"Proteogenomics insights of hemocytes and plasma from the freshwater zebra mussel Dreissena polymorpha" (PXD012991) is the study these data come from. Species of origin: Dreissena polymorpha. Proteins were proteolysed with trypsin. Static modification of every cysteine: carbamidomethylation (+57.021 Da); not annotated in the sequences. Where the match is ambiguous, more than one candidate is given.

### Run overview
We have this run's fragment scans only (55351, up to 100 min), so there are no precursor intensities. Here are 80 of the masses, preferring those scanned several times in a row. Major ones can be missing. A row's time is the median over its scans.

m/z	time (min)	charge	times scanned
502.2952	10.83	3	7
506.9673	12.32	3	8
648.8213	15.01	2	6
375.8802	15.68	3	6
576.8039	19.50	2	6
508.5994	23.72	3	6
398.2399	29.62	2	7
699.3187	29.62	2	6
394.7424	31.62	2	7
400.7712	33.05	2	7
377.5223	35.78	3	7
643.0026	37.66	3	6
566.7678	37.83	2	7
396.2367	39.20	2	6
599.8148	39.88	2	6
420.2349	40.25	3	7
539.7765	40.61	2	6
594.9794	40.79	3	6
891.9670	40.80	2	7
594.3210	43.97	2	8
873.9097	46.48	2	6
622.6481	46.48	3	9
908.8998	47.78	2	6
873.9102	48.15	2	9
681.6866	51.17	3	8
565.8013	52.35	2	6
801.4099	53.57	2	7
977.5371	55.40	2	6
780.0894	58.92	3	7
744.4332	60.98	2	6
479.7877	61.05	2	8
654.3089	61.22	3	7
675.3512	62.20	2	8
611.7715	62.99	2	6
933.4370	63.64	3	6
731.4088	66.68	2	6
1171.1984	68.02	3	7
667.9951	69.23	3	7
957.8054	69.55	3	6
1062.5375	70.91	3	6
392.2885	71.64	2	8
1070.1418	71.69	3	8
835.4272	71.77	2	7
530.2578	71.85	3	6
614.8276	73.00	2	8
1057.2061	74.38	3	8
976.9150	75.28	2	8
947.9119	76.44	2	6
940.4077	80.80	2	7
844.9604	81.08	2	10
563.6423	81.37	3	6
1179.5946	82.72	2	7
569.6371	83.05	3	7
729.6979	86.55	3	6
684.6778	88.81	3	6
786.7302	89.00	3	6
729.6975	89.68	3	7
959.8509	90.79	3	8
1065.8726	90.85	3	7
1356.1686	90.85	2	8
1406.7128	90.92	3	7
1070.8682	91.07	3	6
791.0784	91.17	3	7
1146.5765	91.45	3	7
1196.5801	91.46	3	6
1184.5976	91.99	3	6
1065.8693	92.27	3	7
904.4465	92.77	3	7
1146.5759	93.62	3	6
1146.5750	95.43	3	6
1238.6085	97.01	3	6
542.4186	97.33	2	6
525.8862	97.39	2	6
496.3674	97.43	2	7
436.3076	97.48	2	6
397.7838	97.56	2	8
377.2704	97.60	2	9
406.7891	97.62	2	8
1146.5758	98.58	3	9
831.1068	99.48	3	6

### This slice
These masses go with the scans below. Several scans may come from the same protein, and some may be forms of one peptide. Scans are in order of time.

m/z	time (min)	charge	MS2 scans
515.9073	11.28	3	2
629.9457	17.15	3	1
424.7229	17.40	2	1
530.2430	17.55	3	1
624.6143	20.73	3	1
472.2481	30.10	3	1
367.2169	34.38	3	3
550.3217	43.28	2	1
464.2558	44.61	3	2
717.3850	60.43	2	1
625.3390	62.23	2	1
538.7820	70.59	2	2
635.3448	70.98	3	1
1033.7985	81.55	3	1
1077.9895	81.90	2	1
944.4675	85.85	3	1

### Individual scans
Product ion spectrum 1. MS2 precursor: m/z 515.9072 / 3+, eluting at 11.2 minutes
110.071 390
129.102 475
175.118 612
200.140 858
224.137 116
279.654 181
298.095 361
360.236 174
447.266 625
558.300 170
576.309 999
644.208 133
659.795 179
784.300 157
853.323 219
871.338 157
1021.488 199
Peak assignments:
  110.07 imm(H)
  175.12 y1
  200.14 a2
  224.14 y4++
  279.65 y5-H2O++
  298.10 internal CH
  360.24 y3
  447.27 y4
  558.30 y5-H2O
  576.31 y5
  659.80 y12++
  784.30 b7
  853.32 b8-H2O
  871.34 b8
  1021.49 y10
Plausible peptides:
* NICHGSDSVESGKR | 0.99

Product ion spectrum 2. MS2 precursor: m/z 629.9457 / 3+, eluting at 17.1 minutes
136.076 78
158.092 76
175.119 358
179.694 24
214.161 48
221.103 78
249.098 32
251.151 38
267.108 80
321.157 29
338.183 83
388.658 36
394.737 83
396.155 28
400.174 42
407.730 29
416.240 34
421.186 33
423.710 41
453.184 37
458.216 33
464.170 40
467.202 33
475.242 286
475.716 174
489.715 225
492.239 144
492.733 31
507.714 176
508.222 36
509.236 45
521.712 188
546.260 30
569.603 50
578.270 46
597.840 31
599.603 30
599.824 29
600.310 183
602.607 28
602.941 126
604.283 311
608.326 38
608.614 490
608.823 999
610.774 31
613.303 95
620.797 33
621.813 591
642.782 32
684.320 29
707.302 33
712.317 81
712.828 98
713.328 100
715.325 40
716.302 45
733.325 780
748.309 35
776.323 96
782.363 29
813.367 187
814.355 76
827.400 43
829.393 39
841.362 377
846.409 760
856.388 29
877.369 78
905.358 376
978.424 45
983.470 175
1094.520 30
Peak assignments:
  136.08 imm(Y)
  158.09 y1-NH3
  175.12 y1
  249.10 internal EH-H2O
  251.15 internal HL
  267.11 internal EH
  321.16 y2-NH3
  338.18 y2
  388.66 b6++
  400.17 b3-CH4SO
  423.71 y6++
  453.18 b7++
  458.22 y3-NH3
  464.17 b3
  475.24 y3
  492.24 y7++
  509.24 internal EHLE
  521.71 b8++
  604.28 y4
  608.61 precursor-CH4SO+++
  620.80 y9++
  642.78 b10++
  707.30 b11++
  712.32 b6-CH4SO
  712.83 y11++
  713.33 y11++ isotope
  715.33 y5-H2O
  716.30 y5-NH3
  733.33 y5
  776.32 b6
  782.36 y12-NH3++
  829.39 y6-NH3
  841.36 b7-CH4SO
  846.41 y6
  877.37 a7
  905.36 b7
  978.42 b8-CH4SO
  983.47 y7
Plausible peptides:
* M[Oxidation]CRPSQEHLEEHYR | 0.99

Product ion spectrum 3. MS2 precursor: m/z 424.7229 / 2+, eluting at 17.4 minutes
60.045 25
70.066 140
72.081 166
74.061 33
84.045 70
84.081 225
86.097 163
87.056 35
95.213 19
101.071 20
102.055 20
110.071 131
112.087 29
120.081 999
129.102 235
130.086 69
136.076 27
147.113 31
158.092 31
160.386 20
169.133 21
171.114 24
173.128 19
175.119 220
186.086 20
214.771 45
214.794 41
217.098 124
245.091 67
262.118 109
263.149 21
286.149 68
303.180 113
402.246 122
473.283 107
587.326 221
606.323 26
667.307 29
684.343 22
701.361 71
Peak assignments:
  72.08 imm(V)
  84.05 imm(Q-NH3)
  87.06 imm(N)
  101.07 imm(Q)
  112.09 imm(R-NH3)
  120.08 imm(F)
  158.09 y1-NH3
  171.11 internal AV
  175.12 y1
  186.09 internal NA
  245.09 b2-NH3
  262.12 b2
  286.15 y2-NH3
  303.18 y2
  402.25 y3
  473.28 y4
  587.33 y5
  684.34 y6-NH3
Plausible peptides:
* FNNAVQR | 0.98

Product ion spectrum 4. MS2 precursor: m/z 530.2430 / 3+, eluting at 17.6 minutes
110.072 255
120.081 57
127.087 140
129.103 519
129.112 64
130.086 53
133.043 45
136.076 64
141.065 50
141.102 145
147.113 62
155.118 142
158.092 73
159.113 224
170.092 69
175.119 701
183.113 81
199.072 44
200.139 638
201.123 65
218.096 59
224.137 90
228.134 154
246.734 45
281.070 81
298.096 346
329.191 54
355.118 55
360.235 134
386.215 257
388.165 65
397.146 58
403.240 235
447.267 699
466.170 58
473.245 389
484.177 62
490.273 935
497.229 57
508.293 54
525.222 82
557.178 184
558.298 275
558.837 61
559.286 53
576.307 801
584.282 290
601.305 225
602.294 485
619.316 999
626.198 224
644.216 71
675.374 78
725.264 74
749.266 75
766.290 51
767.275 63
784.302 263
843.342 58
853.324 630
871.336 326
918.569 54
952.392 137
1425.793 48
Compared with scan 1, the neutral mass is about 43.01 Da heavier. The peaks in common include that scan's b7, b8 and y1. Shifted by that mass: scan 1's y3 to 403.24, y4 to 490.27, y5 to 619.32.
Peak assignments:
  110.07 imm(H)
  129.11 imm(R)
  133.04 imm(C(cam))
  158.09 y1-NH3
  175.12 y1
  200.14 a2
  228.13 b2
  298.10 internal CH
  329.19 y2-NH3
  355.12 internal CHG
  386.22 y3-NH3
  388.17 b3
  397.15 internal HGSD
  403.24 y3
  473.25 y4-NH3
  490.27 y4
  497.23 a4
  525.22 b4
  601.31 y5-H2O
  602.29 y5-NH3
  619.32 y5
  766.29 b7-H2O
  767.28 b7-NH3
  784.30 b7
  843.34 a8
  853.32 b8-H2O
  871.34 b8
  952.39 b9-H2O
Plausible peptides:
* NICHGSDSVESGK[Carbamyl]R | 0.90

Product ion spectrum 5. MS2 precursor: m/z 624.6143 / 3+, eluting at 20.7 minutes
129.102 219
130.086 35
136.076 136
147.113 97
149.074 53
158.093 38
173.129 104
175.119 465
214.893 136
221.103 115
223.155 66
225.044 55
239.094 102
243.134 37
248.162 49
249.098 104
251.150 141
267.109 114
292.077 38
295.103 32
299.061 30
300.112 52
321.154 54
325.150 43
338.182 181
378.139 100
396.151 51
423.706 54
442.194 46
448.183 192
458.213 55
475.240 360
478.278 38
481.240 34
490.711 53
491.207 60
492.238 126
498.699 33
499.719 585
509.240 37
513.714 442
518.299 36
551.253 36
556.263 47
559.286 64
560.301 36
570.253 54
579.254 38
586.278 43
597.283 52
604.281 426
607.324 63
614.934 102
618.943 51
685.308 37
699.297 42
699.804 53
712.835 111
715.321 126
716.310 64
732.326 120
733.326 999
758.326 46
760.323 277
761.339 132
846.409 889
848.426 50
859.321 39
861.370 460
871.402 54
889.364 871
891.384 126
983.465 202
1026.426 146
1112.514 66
Relative to scan 2, this peptide measures about 15.99 Da lighter. Recurring here: that scan's y3, y4, y5, y6, y6++, y7, y7++ and y11++. Shifted by that mass, divided by the ion's charge: scan 2's b3 to 448.18, b6 to 760.32, b7 to 889.36, b8++ to 513.71, b11++ to 699.30.
Peak assignments:
  136.08 imm(Y)
  158.09 y1-NH3
  175.12 y1
  223.16 internal HL-CO
  243.13 internal LE
  249.10 internal EH-H2O
  251.15 internal HL
  267.11 internal EH
  292.08 b2
  321.15 y2-NH3
  338.18 y2
  378.14 internal EEH-H2O
  396.15 internal EEH
  423.71 y6++
  442.19 internal PSQE
  448.18 b3
  458.21 y3-NH3
  475.24 y3
  492.24 y7++
  513.71 b8++
  570.25 b9++
  579.25 internal PSQEH
  586.28 y4-H2O
  604.28 y4
  618.94 precursor-NH3+++
  699.30 b11++
  699.80 b11++ isotope
  712.84 y11++
  715.32 y5-H2O
  716.31 y5-NH3
  732.33 a6
  733.33 y5
  760.32 b6
  846.41 y6
  861.37 a7
  889.36 b7
  983.47 y7
  1026.43 b8
  1112.51 y8
Plausible peptides:
* MCRPSQEHLEEHYR | 0.99

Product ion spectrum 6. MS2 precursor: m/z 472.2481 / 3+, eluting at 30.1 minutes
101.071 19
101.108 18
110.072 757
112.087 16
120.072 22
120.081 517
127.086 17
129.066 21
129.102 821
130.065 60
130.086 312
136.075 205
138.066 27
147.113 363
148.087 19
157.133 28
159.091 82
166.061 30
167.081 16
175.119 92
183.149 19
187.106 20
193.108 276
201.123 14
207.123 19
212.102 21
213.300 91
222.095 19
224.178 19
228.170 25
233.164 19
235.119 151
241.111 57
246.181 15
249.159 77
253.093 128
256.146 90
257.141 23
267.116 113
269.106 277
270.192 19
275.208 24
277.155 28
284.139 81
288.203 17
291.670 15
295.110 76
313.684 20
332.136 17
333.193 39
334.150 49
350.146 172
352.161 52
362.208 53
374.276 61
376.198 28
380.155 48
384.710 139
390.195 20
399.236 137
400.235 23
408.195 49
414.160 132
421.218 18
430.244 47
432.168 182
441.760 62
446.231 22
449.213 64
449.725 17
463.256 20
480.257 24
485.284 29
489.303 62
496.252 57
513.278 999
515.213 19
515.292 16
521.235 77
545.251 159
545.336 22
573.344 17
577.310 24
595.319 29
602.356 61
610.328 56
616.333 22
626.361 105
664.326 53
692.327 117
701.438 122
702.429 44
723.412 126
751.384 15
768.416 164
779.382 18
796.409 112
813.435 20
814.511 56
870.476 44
Peak assignments:
  101.11 imm(K)
  110.07 imm(H)
  120.08 imm(F)
  129.10 y1-H2O
  130.09 y1-NH3
  136.08 imm(Y)
  147.11 y1
  241.11 a2
  269.11 b2
  275.21 y2
  313.68 y5++
  350.15 internal PHD
  352.16 internal HDV
  362.21 y6++
  374.28 y3
  408.20 internal MYL
  414.16 b3-H2O
  432.17 b3
  449.21 internal PHDV
  480.26 internal HDVK
  489.30 y4
  521.24 b8++
  545.25 b4
  577.31 internal PHDVK
  626.36 y5
  664.33 a5
  692.33 b5
  723.41 y6
  870.48 y7
Plausible peptides:
* HMYLFPHDVKK | 0.99

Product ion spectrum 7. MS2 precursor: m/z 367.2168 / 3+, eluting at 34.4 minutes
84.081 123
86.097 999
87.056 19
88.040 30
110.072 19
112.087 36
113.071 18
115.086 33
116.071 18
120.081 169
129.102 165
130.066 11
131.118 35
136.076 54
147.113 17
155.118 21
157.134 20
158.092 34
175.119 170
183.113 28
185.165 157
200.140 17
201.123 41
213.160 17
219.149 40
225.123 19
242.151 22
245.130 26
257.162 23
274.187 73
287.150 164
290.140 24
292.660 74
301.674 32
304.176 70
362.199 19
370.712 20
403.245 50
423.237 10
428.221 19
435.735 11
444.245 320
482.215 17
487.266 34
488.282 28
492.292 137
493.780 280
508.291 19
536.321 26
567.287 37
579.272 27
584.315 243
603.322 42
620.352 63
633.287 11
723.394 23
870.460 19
Peak assignments:
  86.10 imm(L/I)
  87.06 imm(N)
  112.09 imm(R-NH3)
  120.08 imm(F)
  158.09 y1-NH3
  175.12 y1
  185.17 a2
  213.16 b2
  292.66 y5++
  304.18 internal FR
  362.20 y6-NH3++
  370.71 y6++
  403.25 internal VFR
  435.74 y7-NH3++
  444.25 y7++
  487.27 y4
  493.78 y8++
  567.29 y5-NH3
  584.32 y5
  723.39 y6-NH3
  870.46 y7-NH3
Plausible peptides:
* IVFRPPNTR | 0.99

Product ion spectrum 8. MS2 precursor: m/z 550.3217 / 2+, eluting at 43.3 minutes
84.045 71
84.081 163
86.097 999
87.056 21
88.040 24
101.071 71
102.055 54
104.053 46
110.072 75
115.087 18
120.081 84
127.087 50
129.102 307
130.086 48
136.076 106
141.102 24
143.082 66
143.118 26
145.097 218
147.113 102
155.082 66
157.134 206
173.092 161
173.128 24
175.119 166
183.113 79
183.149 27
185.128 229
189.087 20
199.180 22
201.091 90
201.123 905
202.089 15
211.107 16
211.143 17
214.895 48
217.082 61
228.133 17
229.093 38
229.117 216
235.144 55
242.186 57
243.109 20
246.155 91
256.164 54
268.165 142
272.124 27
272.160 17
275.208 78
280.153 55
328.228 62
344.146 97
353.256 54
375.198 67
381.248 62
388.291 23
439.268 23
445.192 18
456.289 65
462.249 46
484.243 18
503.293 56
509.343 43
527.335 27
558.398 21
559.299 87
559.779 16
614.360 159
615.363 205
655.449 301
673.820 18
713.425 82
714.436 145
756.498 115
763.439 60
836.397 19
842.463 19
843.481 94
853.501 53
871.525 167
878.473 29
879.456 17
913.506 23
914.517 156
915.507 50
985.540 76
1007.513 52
Peak assignments:
  84.08 imm(K-NH3)
  86.10 imm(L/I)
  88.04 a1
  129.10 y1-H2O
  130.09 y1-NH3
  147.11 y1
  201.12 a2
  211.11 b2-H2O
  229.12 b2
  268.17 internal PGL
  275.21 y2
  328.23 y6++
  344.15 b3
  381.25 internal PGLL
  388.29 y3
  445.19 b4
  509.34 internal PGLLK
  558.40 y5
  655.45 y6
  756.50 y7
  871.53 y8
Plausible peptides:
* DLDTPGLLKK | 0.99
Probable second peptide in the scan: IAAEVSAPLAR, charge 2, m/z 549.32; its peaks: y1 175.12, b2 185.13, y2 246.16, b3 256.16, y4 456.29, y6 614.36, y7 713.43, y9 913.51

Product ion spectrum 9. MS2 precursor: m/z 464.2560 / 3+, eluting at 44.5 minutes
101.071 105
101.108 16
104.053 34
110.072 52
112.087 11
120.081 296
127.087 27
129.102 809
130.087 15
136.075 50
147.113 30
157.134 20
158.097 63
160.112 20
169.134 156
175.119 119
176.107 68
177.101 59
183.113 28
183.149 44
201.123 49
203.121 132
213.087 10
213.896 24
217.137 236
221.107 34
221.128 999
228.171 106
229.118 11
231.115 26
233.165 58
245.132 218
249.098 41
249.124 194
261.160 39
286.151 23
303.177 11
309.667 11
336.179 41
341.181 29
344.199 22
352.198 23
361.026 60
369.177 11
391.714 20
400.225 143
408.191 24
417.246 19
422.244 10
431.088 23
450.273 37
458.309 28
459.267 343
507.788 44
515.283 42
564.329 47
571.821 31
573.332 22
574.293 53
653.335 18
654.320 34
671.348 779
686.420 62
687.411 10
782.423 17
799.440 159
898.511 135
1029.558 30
Peak assignments:
  101.07 imm(Q)
  101.11 imm(K)
  104.05 imm(M)
  112.09 imm(R-NH3)
  120.08 imm(F)
  175.12 y1
  213.09 internal PD
  217.14 internal IM-CO
  221.13 a2
  228.17 internal VK
  231.12 b2-H2O
  233.17 internal FI-CO
  245.13 internal IM
  249.12 b2
  261.16 internal FI
  286.15 y2-NH3
  303.18 y2
  336.18 y6++
  341.18 internal KPD
  344.20 b3-H2O
  352.20 b6-NH3++
  369.18 internal PDGV
  391.71 y7-NH3++
  400.23 y7++
  459.27 y4
  515.28 y9++
  571.82 y10++
  574.29 y5
  653.34 y6-H2O
  654.32 y6-NH3
  671.35 y6
  782.42 y7-NH3
  799.44 y7
  898.51 y8
  1029.56 y9
Plausible peptides:
* TFIMVKPDGVQR | 0.99

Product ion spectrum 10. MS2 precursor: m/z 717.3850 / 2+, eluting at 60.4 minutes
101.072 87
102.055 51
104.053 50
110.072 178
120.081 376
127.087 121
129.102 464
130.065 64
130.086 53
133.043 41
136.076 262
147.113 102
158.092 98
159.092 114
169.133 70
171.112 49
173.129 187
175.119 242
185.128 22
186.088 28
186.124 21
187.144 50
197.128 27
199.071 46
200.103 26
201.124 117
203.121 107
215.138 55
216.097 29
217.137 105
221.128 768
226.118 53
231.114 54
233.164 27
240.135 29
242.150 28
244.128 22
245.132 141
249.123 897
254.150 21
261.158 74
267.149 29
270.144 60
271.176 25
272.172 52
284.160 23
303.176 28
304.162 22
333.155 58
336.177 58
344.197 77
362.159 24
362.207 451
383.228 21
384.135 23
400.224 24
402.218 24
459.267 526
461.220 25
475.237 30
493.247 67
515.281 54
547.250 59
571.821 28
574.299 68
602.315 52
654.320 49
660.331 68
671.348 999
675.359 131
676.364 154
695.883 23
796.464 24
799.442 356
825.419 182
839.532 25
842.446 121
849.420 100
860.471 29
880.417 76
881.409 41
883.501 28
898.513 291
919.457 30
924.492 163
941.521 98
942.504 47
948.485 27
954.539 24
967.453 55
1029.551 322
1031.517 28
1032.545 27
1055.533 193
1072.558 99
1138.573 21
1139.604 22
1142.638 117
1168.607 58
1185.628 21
Peak assignments: no ion series assigned
Plausible peptides: unknown

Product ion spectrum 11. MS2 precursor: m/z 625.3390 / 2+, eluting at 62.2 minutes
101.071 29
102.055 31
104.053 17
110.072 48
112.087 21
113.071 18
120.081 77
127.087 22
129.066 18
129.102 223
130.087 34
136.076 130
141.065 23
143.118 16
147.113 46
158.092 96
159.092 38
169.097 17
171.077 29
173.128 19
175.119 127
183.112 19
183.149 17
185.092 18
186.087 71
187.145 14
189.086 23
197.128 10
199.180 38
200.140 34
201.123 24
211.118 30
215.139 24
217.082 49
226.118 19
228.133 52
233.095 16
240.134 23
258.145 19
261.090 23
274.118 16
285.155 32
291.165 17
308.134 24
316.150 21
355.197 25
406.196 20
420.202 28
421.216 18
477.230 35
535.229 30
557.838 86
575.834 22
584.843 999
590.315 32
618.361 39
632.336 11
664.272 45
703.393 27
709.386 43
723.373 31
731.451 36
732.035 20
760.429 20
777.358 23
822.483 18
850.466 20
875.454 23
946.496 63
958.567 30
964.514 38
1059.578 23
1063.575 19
Peak assignments:
  120.08 imm(F)
  129.10 y1-H2O
  130.09 y1-NH3
  147.11 y1
  158.09 a2
  186.09 b2
  285.16 b3
  291.17 y3
  406.20 y4
  477.23 y5
  590.32 y6
  703.39 y7
  850.47 y8
  946.50 y9-H2O
  964.51 y9
  1063.58 y10
Plausible peptides:
* NAVNFLIADGSK via the M+1 peak | 0.90

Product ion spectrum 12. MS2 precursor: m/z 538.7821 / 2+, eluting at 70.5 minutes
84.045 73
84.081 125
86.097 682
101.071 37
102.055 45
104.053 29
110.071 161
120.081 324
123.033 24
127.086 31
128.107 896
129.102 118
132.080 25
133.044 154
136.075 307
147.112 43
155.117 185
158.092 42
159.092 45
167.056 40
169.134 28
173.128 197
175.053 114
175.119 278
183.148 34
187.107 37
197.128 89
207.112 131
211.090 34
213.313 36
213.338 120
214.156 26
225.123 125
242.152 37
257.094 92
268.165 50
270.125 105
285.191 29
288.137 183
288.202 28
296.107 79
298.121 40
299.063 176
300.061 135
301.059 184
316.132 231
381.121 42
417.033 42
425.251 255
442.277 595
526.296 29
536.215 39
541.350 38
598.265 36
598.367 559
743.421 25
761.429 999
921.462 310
Peak assignments: no ion series assigned
Plausible peptides: unidentified

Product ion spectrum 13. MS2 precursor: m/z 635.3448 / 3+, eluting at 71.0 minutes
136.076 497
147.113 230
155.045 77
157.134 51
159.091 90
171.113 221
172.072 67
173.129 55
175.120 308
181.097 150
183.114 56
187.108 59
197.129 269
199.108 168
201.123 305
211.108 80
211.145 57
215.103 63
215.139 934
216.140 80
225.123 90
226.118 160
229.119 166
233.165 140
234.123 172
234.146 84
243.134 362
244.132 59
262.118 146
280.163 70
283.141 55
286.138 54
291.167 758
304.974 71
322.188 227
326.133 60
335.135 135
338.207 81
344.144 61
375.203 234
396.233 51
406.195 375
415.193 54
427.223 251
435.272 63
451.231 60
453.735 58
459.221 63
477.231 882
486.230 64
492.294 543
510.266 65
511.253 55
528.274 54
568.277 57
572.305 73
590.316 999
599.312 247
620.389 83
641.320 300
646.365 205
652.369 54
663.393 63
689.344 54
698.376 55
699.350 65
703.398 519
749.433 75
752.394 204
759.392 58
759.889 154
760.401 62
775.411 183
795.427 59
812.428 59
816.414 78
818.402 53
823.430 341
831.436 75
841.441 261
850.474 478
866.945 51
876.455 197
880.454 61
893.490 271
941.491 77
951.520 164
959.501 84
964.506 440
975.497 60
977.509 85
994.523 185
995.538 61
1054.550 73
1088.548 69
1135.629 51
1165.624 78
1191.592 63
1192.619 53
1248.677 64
Peak assignments:
  147.11 y1
  171.11 internal LG
  215.14 a2
  216.14 a2 isotope
  225.12 b2-H2O
  234.12 internal NF-CO
  234.15 y2
  243.13 b2
  262.12 internal NF
  286.14 internal LGD
  291.17 y3
  338.21 b3-H2O
  375.20 internal NFL
  406.20 y4
  415.19 internal GDKN
  459.22 y5-H2O
  477.23 y5
  510.27 b5-H2O
  528.27 b5
  572.31 y6-H2O
  590.32 y6
  703.40 y7
  752.39 b7-H2O
  823.43 b8-H2O
  831.44 y16++
  841.44 b8
  850.47 y8
  964.51 y9
  1054.55 b10
  1248.68 y12
Plausible peptides:
* ELLGDKNAVNFLIADGSK | 0.99

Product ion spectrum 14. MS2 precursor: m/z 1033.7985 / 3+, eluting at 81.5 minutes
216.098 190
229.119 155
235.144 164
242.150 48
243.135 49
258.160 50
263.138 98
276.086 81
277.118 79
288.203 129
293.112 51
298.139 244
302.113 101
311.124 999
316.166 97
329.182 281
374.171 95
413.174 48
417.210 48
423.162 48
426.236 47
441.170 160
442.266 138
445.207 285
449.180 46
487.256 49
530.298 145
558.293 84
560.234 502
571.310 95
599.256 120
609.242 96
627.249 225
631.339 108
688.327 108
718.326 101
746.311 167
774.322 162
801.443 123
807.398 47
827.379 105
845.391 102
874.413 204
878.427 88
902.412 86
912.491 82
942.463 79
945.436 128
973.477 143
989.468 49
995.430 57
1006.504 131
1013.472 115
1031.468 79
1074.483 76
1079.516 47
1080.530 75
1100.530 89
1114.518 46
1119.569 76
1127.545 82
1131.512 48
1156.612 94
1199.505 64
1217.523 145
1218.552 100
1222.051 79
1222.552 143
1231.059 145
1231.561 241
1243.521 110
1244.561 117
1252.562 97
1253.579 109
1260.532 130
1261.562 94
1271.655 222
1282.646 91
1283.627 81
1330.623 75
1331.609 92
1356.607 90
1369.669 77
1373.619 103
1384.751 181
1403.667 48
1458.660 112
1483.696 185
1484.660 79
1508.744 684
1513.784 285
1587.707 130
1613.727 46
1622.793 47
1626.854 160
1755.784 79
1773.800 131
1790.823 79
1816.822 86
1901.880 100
Peak assignments: no ion series assigned
Plausible peptides: unknown

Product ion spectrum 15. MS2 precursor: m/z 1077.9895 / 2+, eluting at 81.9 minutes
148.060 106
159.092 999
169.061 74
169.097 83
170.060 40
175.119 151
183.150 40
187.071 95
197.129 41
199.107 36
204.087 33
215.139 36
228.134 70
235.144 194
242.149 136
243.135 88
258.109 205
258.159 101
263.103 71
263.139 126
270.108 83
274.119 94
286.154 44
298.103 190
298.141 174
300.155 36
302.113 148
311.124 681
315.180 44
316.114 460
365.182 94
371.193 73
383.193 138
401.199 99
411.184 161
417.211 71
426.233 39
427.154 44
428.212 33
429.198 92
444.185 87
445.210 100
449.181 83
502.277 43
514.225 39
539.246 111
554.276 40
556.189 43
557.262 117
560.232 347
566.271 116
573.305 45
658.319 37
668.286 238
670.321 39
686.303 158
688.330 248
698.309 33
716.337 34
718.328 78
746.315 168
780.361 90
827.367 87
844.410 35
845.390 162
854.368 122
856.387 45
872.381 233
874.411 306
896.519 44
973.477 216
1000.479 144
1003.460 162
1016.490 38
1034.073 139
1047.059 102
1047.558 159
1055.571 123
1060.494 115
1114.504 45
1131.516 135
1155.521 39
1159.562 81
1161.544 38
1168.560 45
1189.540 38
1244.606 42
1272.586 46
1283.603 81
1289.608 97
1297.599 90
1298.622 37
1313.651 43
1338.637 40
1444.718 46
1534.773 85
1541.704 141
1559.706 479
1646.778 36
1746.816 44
Peak assignments:
  148.06 y1
  159.09 imm(W)
  169.06 b2-H2O
  169.10 internal PA
  187.07 b2
  215.14 internal EI-CO
  235.14 internal VY-CO
  242.15 internal IQ
  243.14 internal EI
  258.11 internal QE
  258.16 internal WV-CO
  263.10 internal FD
  263.14 internal VY
  274.12 internal DW-CO
  286.15 internal WV
  298.10 b3-H2O
  298.14 internal PAE
  300.16 internal GEI
  302.11 internal DW
  311.12 y2
  315.18 internal WK
  316.11 b3
  371.19 internal EIQ
  411.18 b4-H2O
  426.23 internal KPAE
  428.21 internal GEIQ
  429.20 b4
  445.21 internal PAEF
  449.18 internal FDW
  539.25 b5-H2O
  557.26 b5
  668.29 b6-H2O
  686.30 b6
  746.32 internal PAEFDW
  780.36 b13++
  854.37 b7-H2O
  872.38 b7
  1000.48 b8
  1155.52 y9
  1168.56 b10
  1283.60 y10
  1297.60 b11
  1541.70 b13-H2O
  1559.71 b13
Plausible peptides:
* EGEIQEWKPAEFDWVYE | 0.99

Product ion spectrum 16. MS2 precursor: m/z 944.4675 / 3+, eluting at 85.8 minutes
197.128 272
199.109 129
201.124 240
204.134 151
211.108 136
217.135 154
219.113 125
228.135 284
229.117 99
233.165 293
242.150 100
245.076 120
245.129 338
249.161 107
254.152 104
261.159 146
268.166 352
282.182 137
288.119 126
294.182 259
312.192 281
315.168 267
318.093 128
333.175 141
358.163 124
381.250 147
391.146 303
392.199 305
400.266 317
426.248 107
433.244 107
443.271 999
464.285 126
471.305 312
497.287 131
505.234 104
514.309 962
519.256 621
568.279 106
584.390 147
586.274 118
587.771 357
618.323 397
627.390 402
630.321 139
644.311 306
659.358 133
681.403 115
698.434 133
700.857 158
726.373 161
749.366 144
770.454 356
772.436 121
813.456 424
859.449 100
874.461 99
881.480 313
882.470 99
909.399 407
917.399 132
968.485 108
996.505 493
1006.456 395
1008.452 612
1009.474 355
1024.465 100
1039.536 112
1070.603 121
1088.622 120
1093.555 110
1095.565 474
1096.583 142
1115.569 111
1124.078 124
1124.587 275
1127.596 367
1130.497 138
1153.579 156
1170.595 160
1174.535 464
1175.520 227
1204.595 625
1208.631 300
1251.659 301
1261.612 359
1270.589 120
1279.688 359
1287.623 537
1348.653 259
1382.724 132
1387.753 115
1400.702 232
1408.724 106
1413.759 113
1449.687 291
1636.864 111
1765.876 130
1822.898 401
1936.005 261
Peak assignments:
  199.11 b2-NH3
  204.13 y2
  254.15 internal GPV
  268.17 internal PGL
  315.17 y3-H2O
  333.18 y3
  381.25 internal PGLI
  391.15 internal VCM
  392.20 internal PFF
  519.26 y4
  618.32 y5
  659.36 internal PFFPGL
  749.37 y6
  909.40 y7
  1008.45 y8
  1070.60 b10-H2O
  1088.62 b10
  1204.60 y10
  1251.66 b11
  1261.61 y11
  1348.65 y12
  1382.72 b12
  1449.69 y13
Plausible peptides:
* SKPFFPGLITYMTSGPVVCMVWEGK | 0.99
Probable second peptide in the scan: LNTDAAPTILGEDLEALVDYENSKLK, charge 3, m/z 944.82; its peaks: b2 228.14, y8 996.51, y9 1095.57, y11 1279.69, y12 1408.72, y15 1765.88, y16 1822.90

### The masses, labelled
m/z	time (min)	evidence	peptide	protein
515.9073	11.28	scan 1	NICHGSDSVESGKR	Nucleoside diphosphate kinase (A0A9D4KPC5)
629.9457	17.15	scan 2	M[Oxidation]CRPSQEHLEEHYR	Nucleoside diphosphate kinase (A0A9D4KPC5)
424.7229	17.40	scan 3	FNNAVQR	Thioredoxin domain-containing protein (A0A9D4DTL9)
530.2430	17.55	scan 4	NICHGSDSVESGK[Carbamyl]R	Nucleoside diphosphate kinase (A0A9D4KPC5)
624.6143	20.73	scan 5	MCRPSQEHLEEHYR	Nucleoside diphosphate kinase (A0A9D4KPC5)
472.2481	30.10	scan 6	HMYLFPHDVKK	Thioredoxin domain-containing protein (A0A9D4DTL9)
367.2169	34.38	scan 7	IVFRPPNTR	Thioredoxin domain-containing protein (A0A9D4DTL9)
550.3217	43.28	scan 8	DLDTPGLLKK	Thioredoxin domain-containing protein (A0A9D4DTL9)
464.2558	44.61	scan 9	TFIMVKPDGVQR	Nucleoside diphosphate kinase (A0A9D4KPC5)
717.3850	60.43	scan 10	unlabelled	-
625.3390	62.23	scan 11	NAVNFLIADGSK via the M+1 peak	Thioredoxin domain-containing protein (A0A9D4DTL9)
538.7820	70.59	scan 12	unlabelled	-
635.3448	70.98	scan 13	ELLGDKNAVNFLIADGSK	Thioredoxin domain-containing protein (A0A9D4DTL9)
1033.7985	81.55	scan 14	unlabelled	-
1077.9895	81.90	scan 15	EGEIQEWKPAEFDWVYE	Nucleoside diphosphate kinase (A0A9D4KPC5)
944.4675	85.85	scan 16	SKPFFPGLITYMTSGPVVCMVWEGK	Nucleoside diphosphate kinase (A0A9D4KPC5)

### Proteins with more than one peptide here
- Scans 1, 2, 4, 5, 9, 15 and 16: 5 peptides of Nucleoside diphosphate kinase (DPMN_116739, A0A9D4KPC5). These scans cover residues 9-20, 42-55, 59-83, 117-130 and 138-154 of its 154 residues.
- Scans 3, 6, 7, 8, 11 and 13: 6 peptides of Thioredoxin domain-containing protein (DPMN_189484, A0A9D4DTL9). These scans cover residues 212-220, 282-306 and 331-351 of its 520 residues.